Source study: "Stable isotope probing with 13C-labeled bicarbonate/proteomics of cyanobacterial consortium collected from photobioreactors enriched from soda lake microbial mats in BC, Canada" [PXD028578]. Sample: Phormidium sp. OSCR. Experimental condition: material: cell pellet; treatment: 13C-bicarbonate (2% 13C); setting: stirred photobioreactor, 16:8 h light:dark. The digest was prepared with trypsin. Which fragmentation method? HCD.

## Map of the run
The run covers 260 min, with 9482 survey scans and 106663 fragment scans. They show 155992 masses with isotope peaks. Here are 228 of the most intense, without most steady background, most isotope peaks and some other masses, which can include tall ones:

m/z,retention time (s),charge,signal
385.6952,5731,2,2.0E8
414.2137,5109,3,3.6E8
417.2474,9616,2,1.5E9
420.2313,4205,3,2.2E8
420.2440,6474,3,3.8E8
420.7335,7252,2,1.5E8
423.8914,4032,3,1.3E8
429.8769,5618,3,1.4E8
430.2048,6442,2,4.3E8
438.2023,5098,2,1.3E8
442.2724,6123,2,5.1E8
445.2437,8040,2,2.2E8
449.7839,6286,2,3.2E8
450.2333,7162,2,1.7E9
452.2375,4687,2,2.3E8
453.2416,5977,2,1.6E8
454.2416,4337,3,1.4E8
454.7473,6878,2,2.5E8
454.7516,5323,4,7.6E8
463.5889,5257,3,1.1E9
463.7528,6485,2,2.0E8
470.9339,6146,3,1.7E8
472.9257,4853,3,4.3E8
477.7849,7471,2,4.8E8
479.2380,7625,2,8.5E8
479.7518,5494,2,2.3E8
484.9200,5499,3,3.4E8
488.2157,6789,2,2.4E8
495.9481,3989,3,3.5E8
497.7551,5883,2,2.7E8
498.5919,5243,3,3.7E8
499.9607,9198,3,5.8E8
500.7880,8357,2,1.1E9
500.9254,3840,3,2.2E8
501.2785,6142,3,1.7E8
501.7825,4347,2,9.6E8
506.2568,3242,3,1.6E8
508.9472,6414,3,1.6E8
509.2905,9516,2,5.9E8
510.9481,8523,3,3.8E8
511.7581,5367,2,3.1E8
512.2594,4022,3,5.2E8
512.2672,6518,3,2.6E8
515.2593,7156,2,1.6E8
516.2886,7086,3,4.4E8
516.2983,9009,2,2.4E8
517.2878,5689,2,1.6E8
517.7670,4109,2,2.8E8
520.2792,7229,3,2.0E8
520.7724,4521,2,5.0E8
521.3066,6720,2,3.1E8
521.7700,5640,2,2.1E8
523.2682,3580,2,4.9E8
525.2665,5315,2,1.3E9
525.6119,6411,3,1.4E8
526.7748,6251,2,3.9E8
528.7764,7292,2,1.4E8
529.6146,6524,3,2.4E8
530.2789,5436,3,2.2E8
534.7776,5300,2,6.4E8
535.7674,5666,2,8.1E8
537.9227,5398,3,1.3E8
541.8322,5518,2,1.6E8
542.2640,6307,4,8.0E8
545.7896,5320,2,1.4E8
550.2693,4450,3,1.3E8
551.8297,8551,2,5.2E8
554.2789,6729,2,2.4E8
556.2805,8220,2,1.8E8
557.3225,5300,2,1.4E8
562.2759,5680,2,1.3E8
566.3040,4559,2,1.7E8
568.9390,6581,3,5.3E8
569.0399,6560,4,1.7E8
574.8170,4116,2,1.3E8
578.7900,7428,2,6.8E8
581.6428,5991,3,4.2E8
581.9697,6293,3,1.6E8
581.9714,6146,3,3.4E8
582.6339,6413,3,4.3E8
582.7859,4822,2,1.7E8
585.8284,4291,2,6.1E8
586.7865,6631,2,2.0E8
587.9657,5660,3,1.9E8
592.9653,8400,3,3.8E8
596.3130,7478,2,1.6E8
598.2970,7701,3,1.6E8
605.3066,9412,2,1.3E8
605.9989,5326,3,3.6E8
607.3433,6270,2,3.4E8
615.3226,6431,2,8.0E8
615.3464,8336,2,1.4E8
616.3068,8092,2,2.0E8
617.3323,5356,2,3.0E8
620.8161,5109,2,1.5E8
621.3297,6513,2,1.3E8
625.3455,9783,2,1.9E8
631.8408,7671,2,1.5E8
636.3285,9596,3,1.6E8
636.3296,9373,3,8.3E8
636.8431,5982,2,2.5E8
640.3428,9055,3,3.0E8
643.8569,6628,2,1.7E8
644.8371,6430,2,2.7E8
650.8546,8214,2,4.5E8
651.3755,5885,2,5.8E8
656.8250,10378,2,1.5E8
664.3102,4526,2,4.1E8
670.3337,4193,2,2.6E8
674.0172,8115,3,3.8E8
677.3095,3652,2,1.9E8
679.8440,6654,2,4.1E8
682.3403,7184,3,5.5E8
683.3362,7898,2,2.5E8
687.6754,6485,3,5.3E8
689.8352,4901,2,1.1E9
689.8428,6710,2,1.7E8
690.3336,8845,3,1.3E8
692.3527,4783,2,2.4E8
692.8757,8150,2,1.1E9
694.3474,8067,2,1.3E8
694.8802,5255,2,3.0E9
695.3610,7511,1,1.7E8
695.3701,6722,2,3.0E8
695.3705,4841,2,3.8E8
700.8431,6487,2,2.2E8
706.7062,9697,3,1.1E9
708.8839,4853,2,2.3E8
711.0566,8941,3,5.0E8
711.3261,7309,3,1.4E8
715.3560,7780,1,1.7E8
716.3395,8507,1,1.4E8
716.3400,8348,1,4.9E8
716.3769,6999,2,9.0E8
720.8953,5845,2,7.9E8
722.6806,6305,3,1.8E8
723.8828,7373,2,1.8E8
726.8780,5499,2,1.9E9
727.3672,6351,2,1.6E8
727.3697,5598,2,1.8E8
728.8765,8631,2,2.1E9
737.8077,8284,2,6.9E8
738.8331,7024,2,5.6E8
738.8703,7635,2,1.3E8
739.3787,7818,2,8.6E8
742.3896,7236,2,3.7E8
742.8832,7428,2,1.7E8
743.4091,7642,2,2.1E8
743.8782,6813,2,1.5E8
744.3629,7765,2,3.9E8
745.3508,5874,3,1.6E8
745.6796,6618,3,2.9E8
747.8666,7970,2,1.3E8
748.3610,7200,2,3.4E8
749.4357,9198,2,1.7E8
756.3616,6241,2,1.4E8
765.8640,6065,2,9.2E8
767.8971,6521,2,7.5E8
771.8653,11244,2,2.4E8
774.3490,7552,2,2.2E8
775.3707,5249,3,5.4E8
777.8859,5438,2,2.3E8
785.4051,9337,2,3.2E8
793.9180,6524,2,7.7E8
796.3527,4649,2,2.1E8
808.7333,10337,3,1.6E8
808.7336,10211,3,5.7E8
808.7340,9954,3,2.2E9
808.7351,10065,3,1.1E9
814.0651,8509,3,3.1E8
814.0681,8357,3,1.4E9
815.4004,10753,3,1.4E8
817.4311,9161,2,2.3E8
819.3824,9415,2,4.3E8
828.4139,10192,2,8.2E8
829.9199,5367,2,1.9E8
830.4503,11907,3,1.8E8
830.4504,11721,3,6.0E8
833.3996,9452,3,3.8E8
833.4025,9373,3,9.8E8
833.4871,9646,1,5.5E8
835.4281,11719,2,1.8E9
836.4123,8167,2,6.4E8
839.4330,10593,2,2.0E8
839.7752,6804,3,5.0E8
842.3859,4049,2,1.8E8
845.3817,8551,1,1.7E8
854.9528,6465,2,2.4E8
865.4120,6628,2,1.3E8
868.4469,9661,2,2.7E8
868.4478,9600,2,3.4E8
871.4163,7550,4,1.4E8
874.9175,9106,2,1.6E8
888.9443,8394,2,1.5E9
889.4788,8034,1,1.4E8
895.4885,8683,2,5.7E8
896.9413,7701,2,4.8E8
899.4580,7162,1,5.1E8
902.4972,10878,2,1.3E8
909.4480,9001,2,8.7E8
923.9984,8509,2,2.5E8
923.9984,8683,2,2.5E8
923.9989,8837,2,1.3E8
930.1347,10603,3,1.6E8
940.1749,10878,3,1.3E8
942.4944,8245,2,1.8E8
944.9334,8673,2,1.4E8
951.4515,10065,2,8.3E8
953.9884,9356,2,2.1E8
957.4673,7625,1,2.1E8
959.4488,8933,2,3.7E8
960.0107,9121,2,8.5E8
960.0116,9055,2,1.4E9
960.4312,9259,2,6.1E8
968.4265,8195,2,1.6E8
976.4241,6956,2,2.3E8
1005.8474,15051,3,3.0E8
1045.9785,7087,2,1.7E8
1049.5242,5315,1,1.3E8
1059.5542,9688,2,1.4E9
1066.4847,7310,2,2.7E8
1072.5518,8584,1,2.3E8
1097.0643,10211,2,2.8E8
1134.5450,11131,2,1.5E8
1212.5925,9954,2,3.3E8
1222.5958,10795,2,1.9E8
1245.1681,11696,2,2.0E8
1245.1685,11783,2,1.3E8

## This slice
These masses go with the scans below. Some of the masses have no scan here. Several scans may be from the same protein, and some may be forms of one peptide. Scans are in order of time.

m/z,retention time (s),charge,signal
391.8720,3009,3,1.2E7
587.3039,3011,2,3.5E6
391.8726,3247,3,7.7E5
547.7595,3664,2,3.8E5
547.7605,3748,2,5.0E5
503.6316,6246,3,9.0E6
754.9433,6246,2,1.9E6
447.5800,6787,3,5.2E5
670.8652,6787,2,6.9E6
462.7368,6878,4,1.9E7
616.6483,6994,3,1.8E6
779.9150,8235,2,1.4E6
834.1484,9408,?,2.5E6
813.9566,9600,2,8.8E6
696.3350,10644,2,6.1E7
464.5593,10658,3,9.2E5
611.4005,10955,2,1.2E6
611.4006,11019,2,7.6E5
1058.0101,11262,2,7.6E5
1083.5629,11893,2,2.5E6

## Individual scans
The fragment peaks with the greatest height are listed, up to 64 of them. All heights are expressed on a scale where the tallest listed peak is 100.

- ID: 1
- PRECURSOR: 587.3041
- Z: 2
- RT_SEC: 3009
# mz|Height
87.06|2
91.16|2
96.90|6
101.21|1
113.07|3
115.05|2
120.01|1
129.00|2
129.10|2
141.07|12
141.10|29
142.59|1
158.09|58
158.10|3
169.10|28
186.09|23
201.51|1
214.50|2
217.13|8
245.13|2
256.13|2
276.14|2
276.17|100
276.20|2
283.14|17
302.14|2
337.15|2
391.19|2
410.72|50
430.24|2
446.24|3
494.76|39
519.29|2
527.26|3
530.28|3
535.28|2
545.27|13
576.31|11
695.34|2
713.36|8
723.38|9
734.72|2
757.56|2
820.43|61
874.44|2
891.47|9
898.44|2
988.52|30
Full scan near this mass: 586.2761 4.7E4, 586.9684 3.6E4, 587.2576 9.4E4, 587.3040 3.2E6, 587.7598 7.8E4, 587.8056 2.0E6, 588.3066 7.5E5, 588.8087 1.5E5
Marked peaks:
ion	m/z
y(2)	276.17
y(3)	391.19
y(4)	519.29
y(5)	576.31
y(6)	723.38
y(7)	820.43
y(7)²⁺	410.72
y(8)	891.47
y(8)²⁺	446.24
y(9)	988.52
y(9)²⁺	494.76
y(10)²⁺	530.28
b(2)	186.09
b(3)	283.14
b(9)	898.44
y(8)-NH3	874.44
b(4)-NH3	337.15
a(1)	87.06
a(2)	158.09
int. AP-CO	141.10
int. AP	169.10
int. PF-CO	217.13
int. PF	245.13
int. PFGK	430.24
int. PFGKD	545.27
Top candidate: NAPAPFGKDTR (99%)

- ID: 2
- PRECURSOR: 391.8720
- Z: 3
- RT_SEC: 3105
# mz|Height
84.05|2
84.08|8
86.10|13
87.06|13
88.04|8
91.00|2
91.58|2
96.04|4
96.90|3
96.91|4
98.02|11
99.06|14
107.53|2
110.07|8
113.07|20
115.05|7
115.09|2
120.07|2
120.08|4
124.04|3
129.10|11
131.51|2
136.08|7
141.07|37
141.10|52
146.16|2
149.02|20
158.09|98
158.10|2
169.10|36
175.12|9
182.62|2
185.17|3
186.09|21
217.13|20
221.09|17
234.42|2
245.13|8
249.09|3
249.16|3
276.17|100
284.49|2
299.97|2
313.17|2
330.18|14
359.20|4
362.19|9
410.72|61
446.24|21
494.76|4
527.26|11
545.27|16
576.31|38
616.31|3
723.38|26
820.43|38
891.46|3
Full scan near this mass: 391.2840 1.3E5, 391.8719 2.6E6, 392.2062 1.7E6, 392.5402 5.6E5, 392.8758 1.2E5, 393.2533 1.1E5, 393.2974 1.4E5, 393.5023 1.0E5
Same neutral mass as scan 1, at another charge, but 2 min later. Recurring here: scan 1's y(2), y(5), y(6), y(7), y(7)²⁺, y(8), y(8)²⁺ and y(9)²⁺.
Marked peaks:
ion	m/z
y(1)	175.12
y(2)	276.17
y(5)	576.31
y(6)	723.38
y(6)²⁺	362.19
y(7)	820.43
y(7)²⁺	410.72
y(8)	891.46
y(8)²⁺	446.24
y(9)²⁺	494.76
y(9)³⁺	330.18
b(2)	186.09
a(1)	87.06
a(2)	158.09
int. AP-CO	141.10
int. AP	169.10
int. PF-CO	217.13
int. PF	245.13
int. PFGKD	545.27
imm. K-NH3	84.08
imm. D	88.04
imm. F	120.08
Top candidate: NAPAPFGKDTR (99%)

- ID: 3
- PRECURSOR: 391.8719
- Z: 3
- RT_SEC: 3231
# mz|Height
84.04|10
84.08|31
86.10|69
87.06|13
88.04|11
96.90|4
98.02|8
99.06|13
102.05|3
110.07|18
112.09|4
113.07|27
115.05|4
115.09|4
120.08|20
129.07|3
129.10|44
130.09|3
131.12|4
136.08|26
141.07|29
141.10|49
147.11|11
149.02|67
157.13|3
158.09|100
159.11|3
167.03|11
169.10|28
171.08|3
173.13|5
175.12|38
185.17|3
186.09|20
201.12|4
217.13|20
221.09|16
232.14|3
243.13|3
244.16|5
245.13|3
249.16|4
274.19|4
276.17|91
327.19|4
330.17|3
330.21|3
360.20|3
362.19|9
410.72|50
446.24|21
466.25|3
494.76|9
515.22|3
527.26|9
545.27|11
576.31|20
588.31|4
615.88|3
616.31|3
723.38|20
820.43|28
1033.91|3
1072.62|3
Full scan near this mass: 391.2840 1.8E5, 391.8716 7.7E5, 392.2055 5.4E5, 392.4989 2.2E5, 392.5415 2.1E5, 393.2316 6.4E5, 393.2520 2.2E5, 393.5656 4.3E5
Same neutral mass as scan 1, in a different charge state, but 4 min later. Recurring here: scan 1's b(2), y(2), y(5), y(6), y(7), y(7)²⁺, y(8)²⁺ and y(9)²⁺.
Marked peaks:
ion	m/z
y(1)	175.12
y(2)	276.17
y(5)	576.31
y(6)	723.38
y(6)²⁺	362.19
y(7)	820.43
y(7)²⁺	410.72
y(8)²⁺	446.24
y(9)²⁺	494.76
b(2)	186.09
a(1)	87.06
a(2)	158.09
int. AP-CO	141.10
int. AP	169.10
int. PF-CO	217.13
int. PF	245.13
int. PFGKD	545.27
imm. K-NH3	84.08
imm. D	88.04
imm. R-NH3	112.09
imm. F	120.08
Top candidate: NAPAPFGKDTR (99%)

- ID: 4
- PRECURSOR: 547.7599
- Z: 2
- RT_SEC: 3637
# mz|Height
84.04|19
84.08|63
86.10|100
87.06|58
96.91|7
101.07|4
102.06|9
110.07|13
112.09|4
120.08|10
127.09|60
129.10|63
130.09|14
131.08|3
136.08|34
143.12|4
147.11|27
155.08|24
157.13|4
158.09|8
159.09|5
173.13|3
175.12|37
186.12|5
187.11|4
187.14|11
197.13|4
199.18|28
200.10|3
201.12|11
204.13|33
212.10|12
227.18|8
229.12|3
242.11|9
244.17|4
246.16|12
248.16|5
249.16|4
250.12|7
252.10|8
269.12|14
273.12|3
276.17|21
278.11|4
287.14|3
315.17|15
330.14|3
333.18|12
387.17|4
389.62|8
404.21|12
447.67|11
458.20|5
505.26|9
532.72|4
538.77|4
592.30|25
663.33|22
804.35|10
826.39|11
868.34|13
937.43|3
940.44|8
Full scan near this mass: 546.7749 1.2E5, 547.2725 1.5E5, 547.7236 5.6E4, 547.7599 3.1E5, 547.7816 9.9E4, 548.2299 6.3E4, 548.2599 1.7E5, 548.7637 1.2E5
Marked peaks:
ion	m/z
y(1)	147.11
y(2)	204.13
y(3)	333.18
y(5)	505.26
y(6)	592.30
y(7)	663.33
y(8)	826.39
y(9)	940.44
b(2)	155.08
b(3)	269.12
y(1)-H2O	129.10
y(1)-NH3	130.09
y(2)-H2O	186.12
y(2)-NH3	187.11
y(3)-H2O	315.17
b(3)-NH3	252.10
a(2)	127.09
imm. E-H2O	84.04
imm. K-NH3	84.08
imm. N	87.06
imm. E	102.06
imm. Y	136.08
Top candidate: GPNYASTAEGK (99%)

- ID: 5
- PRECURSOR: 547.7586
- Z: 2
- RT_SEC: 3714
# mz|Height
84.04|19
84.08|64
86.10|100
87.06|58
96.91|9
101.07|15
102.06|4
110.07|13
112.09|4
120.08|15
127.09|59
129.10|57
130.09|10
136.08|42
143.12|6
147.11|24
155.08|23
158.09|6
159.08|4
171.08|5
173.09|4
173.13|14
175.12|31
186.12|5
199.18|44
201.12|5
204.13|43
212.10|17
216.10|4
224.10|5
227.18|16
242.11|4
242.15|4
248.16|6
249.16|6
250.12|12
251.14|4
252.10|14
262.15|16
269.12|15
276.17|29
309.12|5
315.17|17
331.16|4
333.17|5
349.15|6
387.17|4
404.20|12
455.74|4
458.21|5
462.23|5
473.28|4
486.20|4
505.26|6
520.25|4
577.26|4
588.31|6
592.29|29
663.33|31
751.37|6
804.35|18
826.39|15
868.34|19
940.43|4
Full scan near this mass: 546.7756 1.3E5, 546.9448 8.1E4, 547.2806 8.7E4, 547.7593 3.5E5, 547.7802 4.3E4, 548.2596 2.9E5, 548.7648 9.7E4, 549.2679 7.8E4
The same precursor as scan 4. Shared peaks include scan 4's y(1), y(2), y(3), y(5), y(6), y(7), y(8) and y(9).
Marked peaks:
ion	m/z
y(1)	147.11
y(2)	204.13
y(3)	333.17
y(5)	505.26
y(6)	592.29
y(7)	663.33
y(8)	826.39
y(9)	940.43
b(2)	155.08
b(3)	269.12
y(1)-H2O	129.10
y(1)-NH3	130.09
y(2)-H2O	186.12
y(3)-H2O	315.17
b(3)-NH3	252.10
b(5)-NH3	486.20
a(2)	127.09
int. ASTA	331.16
int. NYA	349.15
imm. E-H2O	84.04
imm. K-NH3	84.08
imm. N	87.06
imm. E	102.06
imm. Y	136.08
Top candidate: GPNYASTAEGK (99%)

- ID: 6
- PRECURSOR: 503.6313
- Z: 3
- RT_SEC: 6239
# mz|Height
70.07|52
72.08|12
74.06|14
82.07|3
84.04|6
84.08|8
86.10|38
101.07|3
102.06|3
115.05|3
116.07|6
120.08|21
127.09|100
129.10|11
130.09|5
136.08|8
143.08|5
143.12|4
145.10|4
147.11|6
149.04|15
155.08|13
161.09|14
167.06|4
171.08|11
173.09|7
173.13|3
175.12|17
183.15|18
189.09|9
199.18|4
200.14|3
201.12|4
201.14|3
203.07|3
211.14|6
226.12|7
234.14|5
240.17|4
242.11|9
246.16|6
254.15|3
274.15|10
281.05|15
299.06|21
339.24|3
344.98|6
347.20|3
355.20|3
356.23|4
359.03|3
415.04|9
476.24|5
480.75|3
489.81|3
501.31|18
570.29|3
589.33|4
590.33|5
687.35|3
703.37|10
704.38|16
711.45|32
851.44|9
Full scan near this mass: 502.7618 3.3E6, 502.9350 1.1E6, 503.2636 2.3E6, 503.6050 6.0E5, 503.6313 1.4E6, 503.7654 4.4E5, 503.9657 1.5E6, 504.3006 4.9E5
Marked peaks:
ion	m/z
y(1)	175.12
y(4)	501.31
y(6)	711.45
y(6)²⁺	356.23
y(9)²⁺	489.81
b(2)	189.09
b(2)-H2O	171.08
b(3)-H2O	242.11
b(7)-H2O	570.29
a(1)	74.06
a(2)	161.09
int. VGP	254.15
imm. P	70.07
imm. V	72.08
imm. K-NH3	84.08
imm. L/I	86.10
Top candidate: TSATAVGPIPLPTKR (90%)

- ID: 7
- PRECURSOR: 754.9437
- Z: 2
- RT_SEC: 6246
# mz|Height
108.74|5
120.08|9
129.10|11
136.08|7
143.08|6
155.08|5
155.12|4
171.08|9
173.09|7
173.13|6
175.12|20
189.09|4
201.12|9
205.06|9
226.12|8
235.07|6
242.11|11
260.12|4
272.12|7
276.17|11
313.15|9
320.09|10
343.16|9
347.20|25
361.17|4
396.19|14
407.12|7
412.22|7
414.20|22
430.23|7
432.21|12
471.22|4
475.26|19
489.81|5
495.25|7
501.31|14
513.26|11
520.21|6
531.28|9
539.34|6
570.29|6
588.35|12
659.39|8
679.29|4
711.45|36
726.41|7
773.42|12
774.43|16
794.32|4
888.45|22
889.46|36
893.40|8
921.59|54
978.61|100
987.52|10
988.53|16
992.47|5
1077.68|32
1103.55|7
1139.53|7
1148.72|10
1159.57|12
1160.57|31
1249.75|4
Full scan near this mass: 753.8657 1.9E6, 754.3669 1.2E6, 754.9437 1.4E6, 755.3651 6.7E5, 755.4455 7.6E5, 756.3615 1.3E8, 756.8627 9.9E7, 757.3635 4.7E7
Same neutral mass as scan 6, at another charge and at about the same time. Recurring here: scan 6's b(2), y(1), y(4), y(6) and y(9)²⁺.
Marked peaks:
ion	m/z
y(1)	175.12
y(4)	501.31
y(6)	711.45
y(8)	921.59
y(9)	978.61
y(9)²⁺	489.81
y(10)	1077.68
y(10)²⁺	539.34
y(11)	1148.72
b(2)	189.09
b(3)	260.12
b(4)	361.17
b(5)	432.21
b(6)	531.28
b(2)-H2O	171.08
b(3)-H2O	242.11
b(4)-H2O	343.16
b(5)-H2O	414.20
b(6)-H2O	513.26
b(7)-H2O	570.29
int. GP	155.08
int. AT	173.09
Top candidate: TSATAVGPIPLPTKR (99%)

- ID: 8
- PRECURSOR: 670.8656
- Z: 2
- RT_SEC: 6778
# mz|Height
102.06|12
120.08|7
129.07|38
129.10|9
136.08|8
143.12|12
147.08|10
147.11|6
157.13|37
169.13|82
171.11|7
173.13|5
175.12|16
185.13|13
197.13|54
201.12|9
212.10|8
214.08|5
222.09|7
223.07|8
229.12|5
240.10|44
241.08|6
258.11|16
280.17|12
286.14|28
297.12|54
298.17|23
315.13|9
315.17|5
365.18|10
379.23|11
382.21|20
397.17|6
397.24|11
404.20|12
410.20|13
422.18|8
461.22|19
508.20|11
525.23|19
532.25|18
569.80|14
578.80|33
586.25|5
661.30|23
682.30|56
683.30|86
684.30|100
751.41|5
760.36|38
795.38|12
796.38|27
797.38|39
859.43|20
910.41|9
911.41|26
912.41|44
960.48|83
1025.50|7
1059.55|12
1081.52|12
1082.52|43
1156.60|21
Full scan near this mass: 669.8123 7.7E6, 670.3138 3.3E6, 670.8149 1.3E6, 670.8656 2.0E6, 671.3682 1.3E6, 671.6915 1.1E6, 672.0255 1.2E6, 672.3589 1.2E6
Marked peaks:
ion	m/z
y(1)	147.11
y(3)	404.20
y(4)	461.22
y(5)	532.25
y(6)	661.30
y(7)	760.36
y(8)	859.43
y(9)	960.48
y(10)	1059.55
y(11)	1156.60
y(11)²⁺	578.80
b(2)	185.13
y(1)-H2O	129.10
y(11)-H2O²⁺	569.80
a(2)	157.13
int. EAG-H2O	240.10
int. EAG	258.11
int. PVT-H2O	280.17
int. PVT	298.17
int. PVTV	397.24
imm. E	102.06
Top candidate: AIPVTVVEAGPC[+57.0215]K (99%)

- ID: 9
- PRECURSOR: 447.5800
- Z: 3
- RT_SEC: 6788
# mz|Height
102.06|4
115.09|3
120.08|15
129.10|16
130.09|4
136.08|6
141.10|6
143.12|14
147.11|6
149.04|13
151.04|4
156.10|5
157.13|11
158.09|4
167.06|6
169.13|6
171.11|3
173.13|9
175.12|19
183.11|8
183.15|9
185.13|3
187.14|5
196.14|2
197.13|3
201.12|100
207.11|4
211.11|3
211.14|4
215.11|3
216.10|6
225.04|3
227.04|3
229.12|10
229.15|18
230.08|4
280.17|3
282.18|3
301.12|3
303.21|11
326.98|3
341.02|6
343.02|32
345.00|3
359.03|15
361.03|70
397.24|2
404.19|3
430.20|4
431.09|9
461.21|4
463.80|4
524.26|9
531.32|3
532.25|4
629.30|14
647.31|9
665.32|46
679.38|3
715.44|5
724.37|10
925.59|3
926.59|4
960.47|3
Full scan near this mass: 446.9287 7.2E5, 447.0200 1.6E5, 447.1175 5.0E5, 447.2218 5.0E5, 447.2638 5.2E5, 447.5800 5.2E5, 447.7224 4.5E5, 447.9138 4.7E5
The same neutral mass as scan 8, in a different charge state and at about the same time. Recurring here: that scan's b(2), y(1), y(3), y(4), y(5) and y(9).
Marked peaks:
ion	m/z
y(1)	147.11
y(3)	404.19
y(4)	461.21
y(5)	532.25
y(9)	960.47
b(2)	185.13
b(3)	282.18
y(1)-H2O	129.10
y(1)-NH3	130.09
a(2)	157.13
imm. E	102.06
Top candidate: AIPVTVVEAGPC[+57.0215]K (90%)

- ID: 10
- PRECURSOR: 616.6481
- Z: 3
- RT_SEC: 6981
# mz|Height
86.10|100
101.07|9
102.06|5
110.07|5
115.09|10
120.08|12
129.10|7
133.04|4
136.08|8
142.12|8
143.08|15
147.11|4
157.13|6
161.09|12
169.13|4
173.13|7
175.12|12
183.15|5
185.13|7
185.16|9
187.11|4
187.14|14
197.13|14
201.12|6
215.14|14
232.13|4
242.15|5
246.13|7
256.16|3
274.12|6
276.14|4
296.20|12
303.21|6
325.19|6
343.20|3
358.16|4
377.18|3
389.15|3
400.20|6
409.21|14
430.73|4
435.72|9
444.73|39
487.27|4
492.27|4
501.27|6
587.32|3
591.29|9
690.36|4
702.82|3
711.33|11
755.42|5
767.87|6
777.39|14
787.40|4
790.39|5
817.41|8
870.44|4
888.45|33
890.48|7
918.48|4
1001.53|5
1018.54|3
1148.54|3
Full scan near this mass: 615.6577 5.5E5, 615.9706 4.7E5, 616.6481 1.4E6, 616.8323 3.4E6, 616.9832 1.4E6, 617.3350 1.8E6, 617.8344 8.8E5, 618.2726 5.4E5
Marked peaks:
ion	m/z
y(1)	147.11
y(2)	303.21
y(6)	755.42
y(7)	918.48
y(9)	1148.54
y(11)²⁺	711.33
y(12)²⁺	767.87
y(13)²⁺	817.41
b(2)	215.14
b(5)	587.32
y(1)-H2O	129.10
y(11)-NH3²⁺	702.82
b(2)-H2O	197.13
b(3)-H2O	296.20
a(2)	187.14
imm. L/I	86.10
imm. H	110.07
imm. C(cam)	133.04
imm. Y	136.08
Top candidate: LTVIC[+57.0215]LDDYHSLDRK (99%)

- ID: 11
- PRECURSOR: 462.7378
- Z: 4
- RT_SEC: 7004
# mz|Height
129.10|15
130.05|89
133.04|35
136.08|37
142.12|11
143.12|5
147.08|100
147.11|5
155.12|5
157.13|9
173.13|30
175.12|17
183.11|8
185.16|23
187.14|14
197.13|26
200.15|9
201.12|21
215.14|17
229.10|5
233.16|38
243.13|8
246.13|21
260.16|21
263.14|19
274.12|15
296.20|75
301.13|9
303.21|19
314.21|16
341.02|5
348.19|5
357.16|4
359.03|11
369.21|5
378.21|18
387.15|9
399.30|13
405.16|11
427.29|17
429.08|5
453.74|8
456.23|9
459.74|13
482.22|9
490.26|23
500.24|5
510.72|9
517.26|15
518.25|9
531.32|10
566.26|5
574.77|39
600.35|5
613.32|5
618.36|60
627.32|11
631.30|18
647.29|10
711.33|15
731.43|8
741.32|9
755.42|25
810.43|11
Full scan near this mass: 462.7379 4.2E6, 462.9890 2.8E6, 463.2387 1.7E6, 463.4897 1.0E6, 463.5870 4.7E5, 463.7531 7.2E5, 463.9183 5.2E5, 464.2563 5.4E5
Same neutral mass as scan 10, at another charge and at about the same time. Shared peaks include that scan's b(2), y(1), y(2), y(6) and y(11)²⁺.
Marked peaks:
ion	m/z
y(1)	147.11
y(2)	303.21
y(4)	531.32
y(5)	618.36
y(6)	755.42
y(6)²⁺	378.21
y(7)²⁺	459.74
y(8)²⁺	517.26
y(9)²⁺	574.77
y(10)²⁺	631.30
y(11)²⁺	711.33
b(2)	215.14
b(3)	314.21
b(4)	427.29
y(1)-H2O	129.10
y(5)-H2O	600.35
y(6)-H2O²⁺	369.21
y(9)-NH3²⁺	566.26
b(2)-H2O	197.13
b(3)-H2O	296.20
a(2)	187.14
a(4)	399.30
imm. C(cam)	133.04
imm. Y	136.08
Top candidate: LTVIC[+57.0215]LDDYHSLDRK (99%)

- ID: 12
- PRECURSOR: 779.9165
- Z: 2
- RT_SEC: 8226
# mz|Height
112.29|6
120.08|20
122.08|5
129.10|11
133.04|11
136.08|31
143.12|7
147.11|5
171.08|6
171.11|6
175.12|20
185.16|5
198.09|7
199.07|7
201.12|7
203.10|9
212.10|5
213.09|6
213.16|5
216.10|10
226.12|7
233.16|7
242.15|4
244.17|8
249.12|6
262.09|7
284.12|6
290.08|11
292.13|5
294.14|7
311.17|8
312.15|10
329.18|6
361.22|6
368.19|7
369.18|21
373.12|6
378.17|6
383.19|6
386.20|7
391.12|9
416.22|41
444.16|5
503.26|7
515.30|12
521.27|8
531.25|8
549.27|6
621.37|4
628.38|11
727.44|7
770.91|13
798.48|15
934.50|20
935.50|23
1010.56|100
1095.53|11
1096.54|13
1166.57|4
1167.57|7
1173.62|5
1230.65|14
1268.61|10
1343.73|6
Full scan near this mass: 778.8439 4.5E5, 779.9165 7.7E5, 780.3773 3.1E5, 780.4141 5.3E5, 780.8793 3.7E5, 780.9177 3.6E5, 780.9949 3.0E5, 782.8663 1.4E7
Marked peaks:
ion	m/z
y(1)	175.12
y(4)	416.22
y(5)	515.30
y(6)	628.38
y(7)	727.44
y(8)	798.48
y(10)	1010.56
y(11)	1173.62
y(12)	1230.65
y(13)	1343.73
b(2)	216.10
b(3)	329.18
b(4)	386.20
b(5)	549.27
b(2)-H2O	198.09
b(2)-NH3	199.07
b(3)-H2O	311.17
b(3)-NH3	312.15
b(4)-H2O	368.19
b(4)-NH3	369.18
b(5)-H2O	531.25
a(5)	521.27
parent-H2O²⁺	770.91
int. LG-CO	143.12
int. LG	171.11
int. VI-CO	185.16
int. SL	201.12
int. PD	213.09
int. VI	213.16
int. PDA	284.12
int. PDAV	383.19
imm. Y	136.08
Top candidate: QSLGYPDAVIVPGSR (99%)

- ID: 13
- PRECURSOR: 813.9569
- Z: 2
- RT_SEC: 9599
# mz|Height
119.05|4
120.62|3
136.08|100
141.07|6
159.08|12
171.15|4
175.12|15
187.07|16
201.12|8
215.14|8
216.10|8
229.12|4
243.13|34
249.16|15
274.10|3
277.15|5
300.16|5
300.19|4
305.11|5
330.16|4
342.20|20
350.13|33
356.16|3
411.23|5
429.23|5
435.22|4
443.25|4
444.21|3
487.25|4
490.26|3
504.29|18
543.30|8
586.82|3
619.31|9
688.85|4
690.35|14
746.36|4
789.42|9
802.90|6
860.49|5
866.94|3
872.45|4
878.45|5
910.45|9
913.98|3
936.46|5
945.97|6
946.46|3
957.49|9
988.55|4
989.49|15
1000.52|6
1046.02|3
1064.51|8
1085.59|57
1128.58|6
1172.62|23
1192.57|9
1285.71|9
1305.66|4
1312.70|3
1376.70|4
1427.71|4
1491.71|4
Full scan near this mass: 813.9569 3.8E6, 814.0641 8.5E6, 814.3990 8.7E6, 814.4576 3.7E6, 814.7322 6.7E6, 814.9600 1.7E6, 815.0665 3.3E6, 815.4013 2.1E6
Marked peaks:
ion	m/z
y(1)	175.12
y(4)	490.26
y(8)	860.49
y(10)	988.55
y(11)	1085.59
y(11)²⁺	543.30
y(12)	1172.62
y(12)²⁺	586.82
y(13)	1285.71
b(2)	243.13
b(3)	342.20
a(2)	215.14
int. GAS	216.10
int. VLS	300.19
int. EVLS	429.23
Top candidate: IEVLSPGASAVILSDR (99%)
Further peaks fit a co-eluting peptide: GEYLSASQLDALQQM[+15.9949]VADSNKR (3+), giving b(2) 187.07, b(3) 350.13, y(4) 504.29, y(5) 619.31, y(6) 690.35, y(7) 789.42, y(8) 936.46, y(9) 1064.51, y(10) 1192.57, y(11) 1305.66, y(12) 1376.70

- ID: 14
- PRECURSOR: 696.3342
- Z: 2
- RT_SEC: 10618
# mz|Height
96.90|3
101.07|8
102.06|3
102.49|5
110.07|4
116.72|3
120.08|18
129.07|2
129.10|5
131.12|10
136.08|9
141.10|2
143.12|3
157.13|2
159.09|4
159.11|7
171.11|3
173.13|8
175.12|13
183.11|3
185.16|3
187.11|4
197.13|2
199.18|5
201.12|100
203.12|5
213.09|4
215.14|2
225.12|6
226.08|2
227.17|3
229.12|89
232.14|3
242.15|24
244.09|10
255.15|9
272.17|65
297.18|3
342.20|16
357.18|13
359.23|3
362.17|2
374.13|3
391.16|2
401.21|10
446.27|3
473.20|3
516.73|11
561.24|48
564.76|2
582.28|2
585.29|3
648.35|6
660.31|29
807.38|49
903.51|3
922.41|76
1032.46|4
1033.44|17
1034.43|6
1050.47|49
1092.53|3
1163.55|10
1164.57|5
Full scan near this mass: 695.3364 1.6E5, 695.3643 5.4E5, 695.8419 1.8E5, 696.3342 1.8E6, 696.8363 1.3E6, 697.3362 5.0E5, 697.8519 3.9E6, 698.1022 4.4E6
Marked peaks:
ion	m/z
y(1)	175.12
y(2)	272.17
y(3)	401.21
y(4)	561.24
y(5)	660.31
y(6)	807.38
y(7)	922.41
y(8)	1050.47
y(9)	1163.55
y(9)²⁺	582.28
b(2)	229.12
b(3)	342.20
b(5)	585.29
y(2)-NH3	255.15
y(8)-H2O	1032.46
y(8)-NH3	1033.44
y(8)-H2O²⁺	516.73
a(2)	201.12
int. LL-CO	199.18
int. LL	227.17
int. LQ	242.15
int. QD	244.09
int. LQD	357.18
int. DFV	362.17
int. QDF	391.16
imm. Q	101.07
imm. E	102.06
imm. F	120.08
Top candidate: DLLQDFVC[+57.0215]EPR (99%)

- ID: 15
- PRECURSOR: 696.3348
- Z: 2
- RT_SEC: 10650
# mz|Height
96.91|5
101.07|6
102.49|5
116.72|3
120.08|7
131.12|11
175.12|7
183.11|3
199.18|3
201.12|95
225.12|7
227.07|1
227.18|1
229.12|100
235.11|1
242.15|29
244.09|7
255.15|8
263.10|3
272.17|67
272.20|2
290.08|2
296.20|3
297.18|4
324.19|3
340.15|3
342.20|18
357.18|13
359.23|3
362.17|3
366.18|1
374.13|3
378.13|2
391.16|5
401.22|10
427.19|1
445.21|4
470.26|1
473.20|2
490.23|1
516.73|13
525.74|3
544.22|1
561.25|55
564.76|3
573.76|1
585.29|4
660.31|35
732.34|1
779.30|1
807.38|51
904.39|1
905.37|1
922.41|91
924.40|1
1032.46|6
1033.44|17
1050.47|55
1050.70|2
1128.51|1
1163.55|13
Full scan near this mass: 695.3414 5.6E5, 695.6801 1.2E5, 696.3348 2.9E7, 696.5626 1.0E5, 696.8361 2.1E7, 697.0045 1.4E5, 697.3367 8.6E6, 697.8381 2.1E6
Same precursor as scan 14. Shared peaks include that scan's y(2), y(3), y(4), y(5), y(6), y(7), y(8) and y(9).
Marked peaks:
ion	m/z
y(1)	175.12
y(2)	272.17
y(3)	401.22
y(4)	561.25
y(5)	660.31
y(6)	807.38
y(7)	922.41
y(8)	1050.47
y(8)²⁺	525.74
y(9)	1163.55
b(2)	229.12
b(3)	342.20
b(4)	470.26
b(5)	585.29
y(2)-NH3	255.15
y(4)-NH3	544.22
y(8)-H2O	1032.46
y(8)-NH3	1033.44
y(8)-H2O²⁺	516.73
y(9)-NH3²⁺	573.76
b(3)-H2O	324.19
a(2)	201.12
int. LL-CO	199.18
int. LL	227.18
int. DF-CO	235.11
int. LQ	242.15
int. QD	244.09
int. DF	263.10
int. C[+57.0215]E	290.08
int. LQD	357.18
int. DFV	362.17
int. QDF	391.16
int. QDFV	490.23
imm. Q	101.07
imm. F	120.08
Top candidate: DLLQDFVC[+57.0215]EPR (99%)

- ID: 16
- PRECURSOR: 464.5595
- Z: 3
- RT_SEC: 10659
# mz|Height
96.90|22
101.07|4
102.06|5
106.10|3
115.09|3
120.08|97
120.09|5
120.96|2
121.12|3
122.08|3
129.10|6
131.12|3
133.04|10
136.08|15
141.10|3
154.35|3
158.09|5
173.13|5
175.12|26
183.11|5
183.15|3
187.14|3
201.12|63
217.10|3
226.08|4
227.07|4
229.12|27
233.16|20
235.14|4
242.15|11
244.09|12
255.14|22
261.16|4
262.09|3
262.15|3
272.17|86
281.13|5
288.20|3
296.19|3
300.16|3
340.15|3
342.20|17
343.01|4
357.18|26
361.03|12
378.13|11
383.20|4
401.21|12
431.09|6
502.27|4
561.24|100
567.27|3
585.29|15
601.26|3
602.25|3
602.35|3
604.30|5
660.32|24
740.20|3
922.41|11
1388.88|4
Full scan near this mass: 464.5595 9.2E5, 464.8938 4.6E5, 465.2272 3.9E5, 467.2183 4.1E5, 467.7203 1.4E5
The same neutral mass as scan 15, in a different charge state and at about the same time. Recurring here: scan 15's b(3), b(5), y(1), y(2), y(3), y(4), y(5) and y(7).
Marked peaks:
ion	m/z
y(1)	175.12
y(2)	272.17
y(3)	401.21
y(4)	561.24
y(4)²⁺	281.13
y(5)	660.32
y(7)	922.41
b(2)	229.12
b(3)	342.20
b(5)	585.29
y(1)-NH3	158.09
y(2)-NH3	255.14
y(3)-H2O	383.20
b(5)-H2O	567.27
a(2)	201.12
int. LQ	242.15
int. QD	244.09
int. LQD	357.18
imm. Q	101.07
imm. E	102.06
imm. F	120.08
imm. C(cam)	133.04
Top candidate: DLLQDFVC[+57.0215]EPR (99%)

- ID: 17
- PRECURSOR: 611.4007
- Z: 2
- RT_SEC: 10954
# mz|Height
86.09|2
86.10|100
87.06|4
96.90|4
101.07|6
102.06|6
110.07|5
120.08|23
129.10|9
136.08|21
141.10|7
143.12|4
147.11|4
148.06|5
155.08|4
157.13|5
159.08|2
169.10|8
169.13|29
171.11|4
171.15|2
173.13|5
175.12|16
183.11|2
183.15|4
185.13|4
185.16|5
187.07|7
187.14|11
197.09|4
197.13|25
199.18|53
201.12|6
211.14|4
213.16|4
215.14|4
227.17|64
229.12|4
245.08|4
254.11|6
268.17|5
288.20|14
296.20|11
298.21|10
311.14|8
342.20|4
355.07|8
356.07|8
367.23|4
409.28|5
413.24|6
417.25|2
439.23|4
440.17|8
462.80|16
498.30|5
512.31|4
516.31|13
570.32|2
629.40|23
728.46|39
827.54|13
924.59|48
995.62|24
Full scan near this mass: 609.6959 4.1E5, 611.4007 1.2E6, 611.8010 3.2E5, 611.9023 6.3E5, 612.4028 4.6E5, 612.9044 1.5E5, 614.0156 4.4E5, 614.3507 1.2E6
Marked peaks:
ion	m/z
y(1)	175.12
y(2)	288.20
y(3)	417.25
y(4)	516.31
y(5)	629.40
y(6)	728.46
y(7)	827.54
y(8)	924.59
y(8)²⁺	462.80
y(9)	995.62
b(2)	227.17
b(3)	298.21
y(4)-H2O	498.30
a(2)	199.18
int. AP-CO	141.10
int. LA-CO	157.13
int. AP	169.10
int. PV-CO	169.13
int. LA	185.13
int. VI-CO	185.16
int. PV	197.13
int. VE-CO	201.12
int. VI	213.16
int. VE	229.12
int. APV	268.17
int. PVV	296.20
int. IVE	342.20
int. APVV	367.23
int. PVVI	409.28
imm. L/I	86.10
imm. E	102.06
Top candidate: ILAPVVIVELR (99%)

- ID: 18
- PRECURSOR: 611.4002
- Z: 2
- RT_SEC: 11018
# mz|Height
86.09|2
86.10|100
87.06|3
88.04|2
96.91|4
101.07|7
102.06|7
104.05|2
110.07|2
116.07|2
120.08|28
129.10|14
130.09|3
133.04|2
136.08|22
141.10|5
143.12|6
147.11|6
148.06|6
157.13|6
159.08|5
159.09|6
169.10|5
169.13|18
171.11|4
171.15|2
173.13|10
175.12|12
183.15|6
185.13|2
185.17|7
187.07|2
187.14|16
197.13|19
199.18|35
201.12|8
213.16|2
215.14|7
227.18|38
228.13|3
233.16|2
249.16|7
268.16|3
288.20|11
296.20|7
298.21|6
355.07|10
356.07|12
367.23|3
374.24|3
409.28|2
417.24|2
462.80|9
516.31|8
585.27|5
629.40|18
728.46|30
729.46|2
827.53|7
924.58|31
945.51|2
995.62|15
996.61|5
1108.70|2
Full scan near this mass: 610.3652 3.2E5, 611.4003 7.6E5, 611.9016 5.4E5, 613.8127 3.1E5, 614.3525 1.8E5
Same precursor as scan 17. Recurring here: scan 17's y(3), y(4), y(5), y(6), y(7), y(8), y(8)²⁺ and y(9).
Marked peaks:
ion	m/z
y(1)	175.12
y(2)	288.20
y(3)	417.24
y(4)	516.31
y(5)	629.40
y(6)	728.46
y(7)	827.53
y(8)	924.58
y(8)²⁺	462.80
y(9)	995.62
y(10)	1108.70
b(2)	227.18
b(3)	298.21
a(2)	199.18
int. AP-CO	141.10
int. LA-CO	157.13
int. AP	169.10
int. PV-CO	169.13
int. LA	185.13
int. VI-CO	185.17
int. PV	197.13
int. VI	213.16
int. APV	268.16
int. PVV	296.20
int. APVV	367.23
int. PVVI	409.28
imm. L/I	86.10
imm. E	102.06
Top candidate: ILAPVVIVELR (99%)

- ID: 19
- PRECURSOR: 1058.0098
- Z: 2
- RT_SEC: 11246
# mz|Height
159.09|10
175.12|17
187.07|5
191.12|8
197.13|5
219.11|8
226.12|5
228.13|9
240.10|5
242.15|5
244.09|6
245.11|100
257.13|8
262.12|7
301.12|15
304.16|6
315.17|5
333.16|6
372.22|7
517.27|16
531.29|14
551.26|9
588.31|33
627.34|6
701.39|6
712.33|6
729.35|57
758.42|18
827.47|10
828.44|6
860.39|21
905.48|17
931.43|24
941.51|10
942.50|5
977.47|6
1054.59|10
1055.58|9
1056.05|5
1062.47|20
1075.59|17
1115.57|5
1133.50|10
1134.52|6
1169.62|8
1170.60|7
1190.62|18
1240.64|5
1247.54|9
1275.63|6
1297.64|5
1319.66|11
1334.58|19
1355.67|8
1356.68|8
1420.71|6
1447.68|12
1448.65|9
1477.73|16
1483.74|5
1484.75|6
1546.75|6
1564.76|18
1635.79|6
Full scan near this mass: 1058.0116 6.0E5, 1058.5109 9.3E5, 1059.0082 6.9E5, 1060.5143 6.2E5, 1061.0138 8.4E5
Marked peaks: none made
Top candidate: unidentified

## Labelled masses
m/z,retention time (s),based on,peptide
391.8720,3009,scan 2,NAPAPFGKDTR
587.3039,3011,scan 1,NAPAPFGKDTR
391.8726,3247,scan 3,NAPAPFGKDTR
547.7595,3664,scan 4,GPNYASTAEGK
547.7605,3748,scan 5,GPNYASTAEGK
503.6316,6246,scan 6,TSATAVGPIPLPTKR
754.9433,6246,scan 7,TSATAVGPIPLPTKR
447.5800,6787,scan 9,AIPVTVVEAGPC[+57.0215]K
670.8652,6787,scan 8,AIPVTVVEAGPC[+57.0215]K
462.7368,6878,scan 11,LTVIC[+57.0215]LDDYHSLDRK
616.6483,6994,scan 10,LTVIC[+57.0215]LDDYHSLDRK
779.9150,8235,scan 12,QSLGYPDAVIVPGSR
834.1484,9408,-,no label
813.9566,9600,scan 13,IEVLSPGASAVILSDR
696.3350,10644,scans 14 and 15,DLLQDFVC[+57.0215]EPR
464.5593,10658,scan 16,DLLQDFVC[+57.0215]EPR
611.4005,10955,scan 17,ILAPVVIVELR
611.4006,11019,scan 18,ILAPVVIVELR
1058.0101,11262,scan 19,no label
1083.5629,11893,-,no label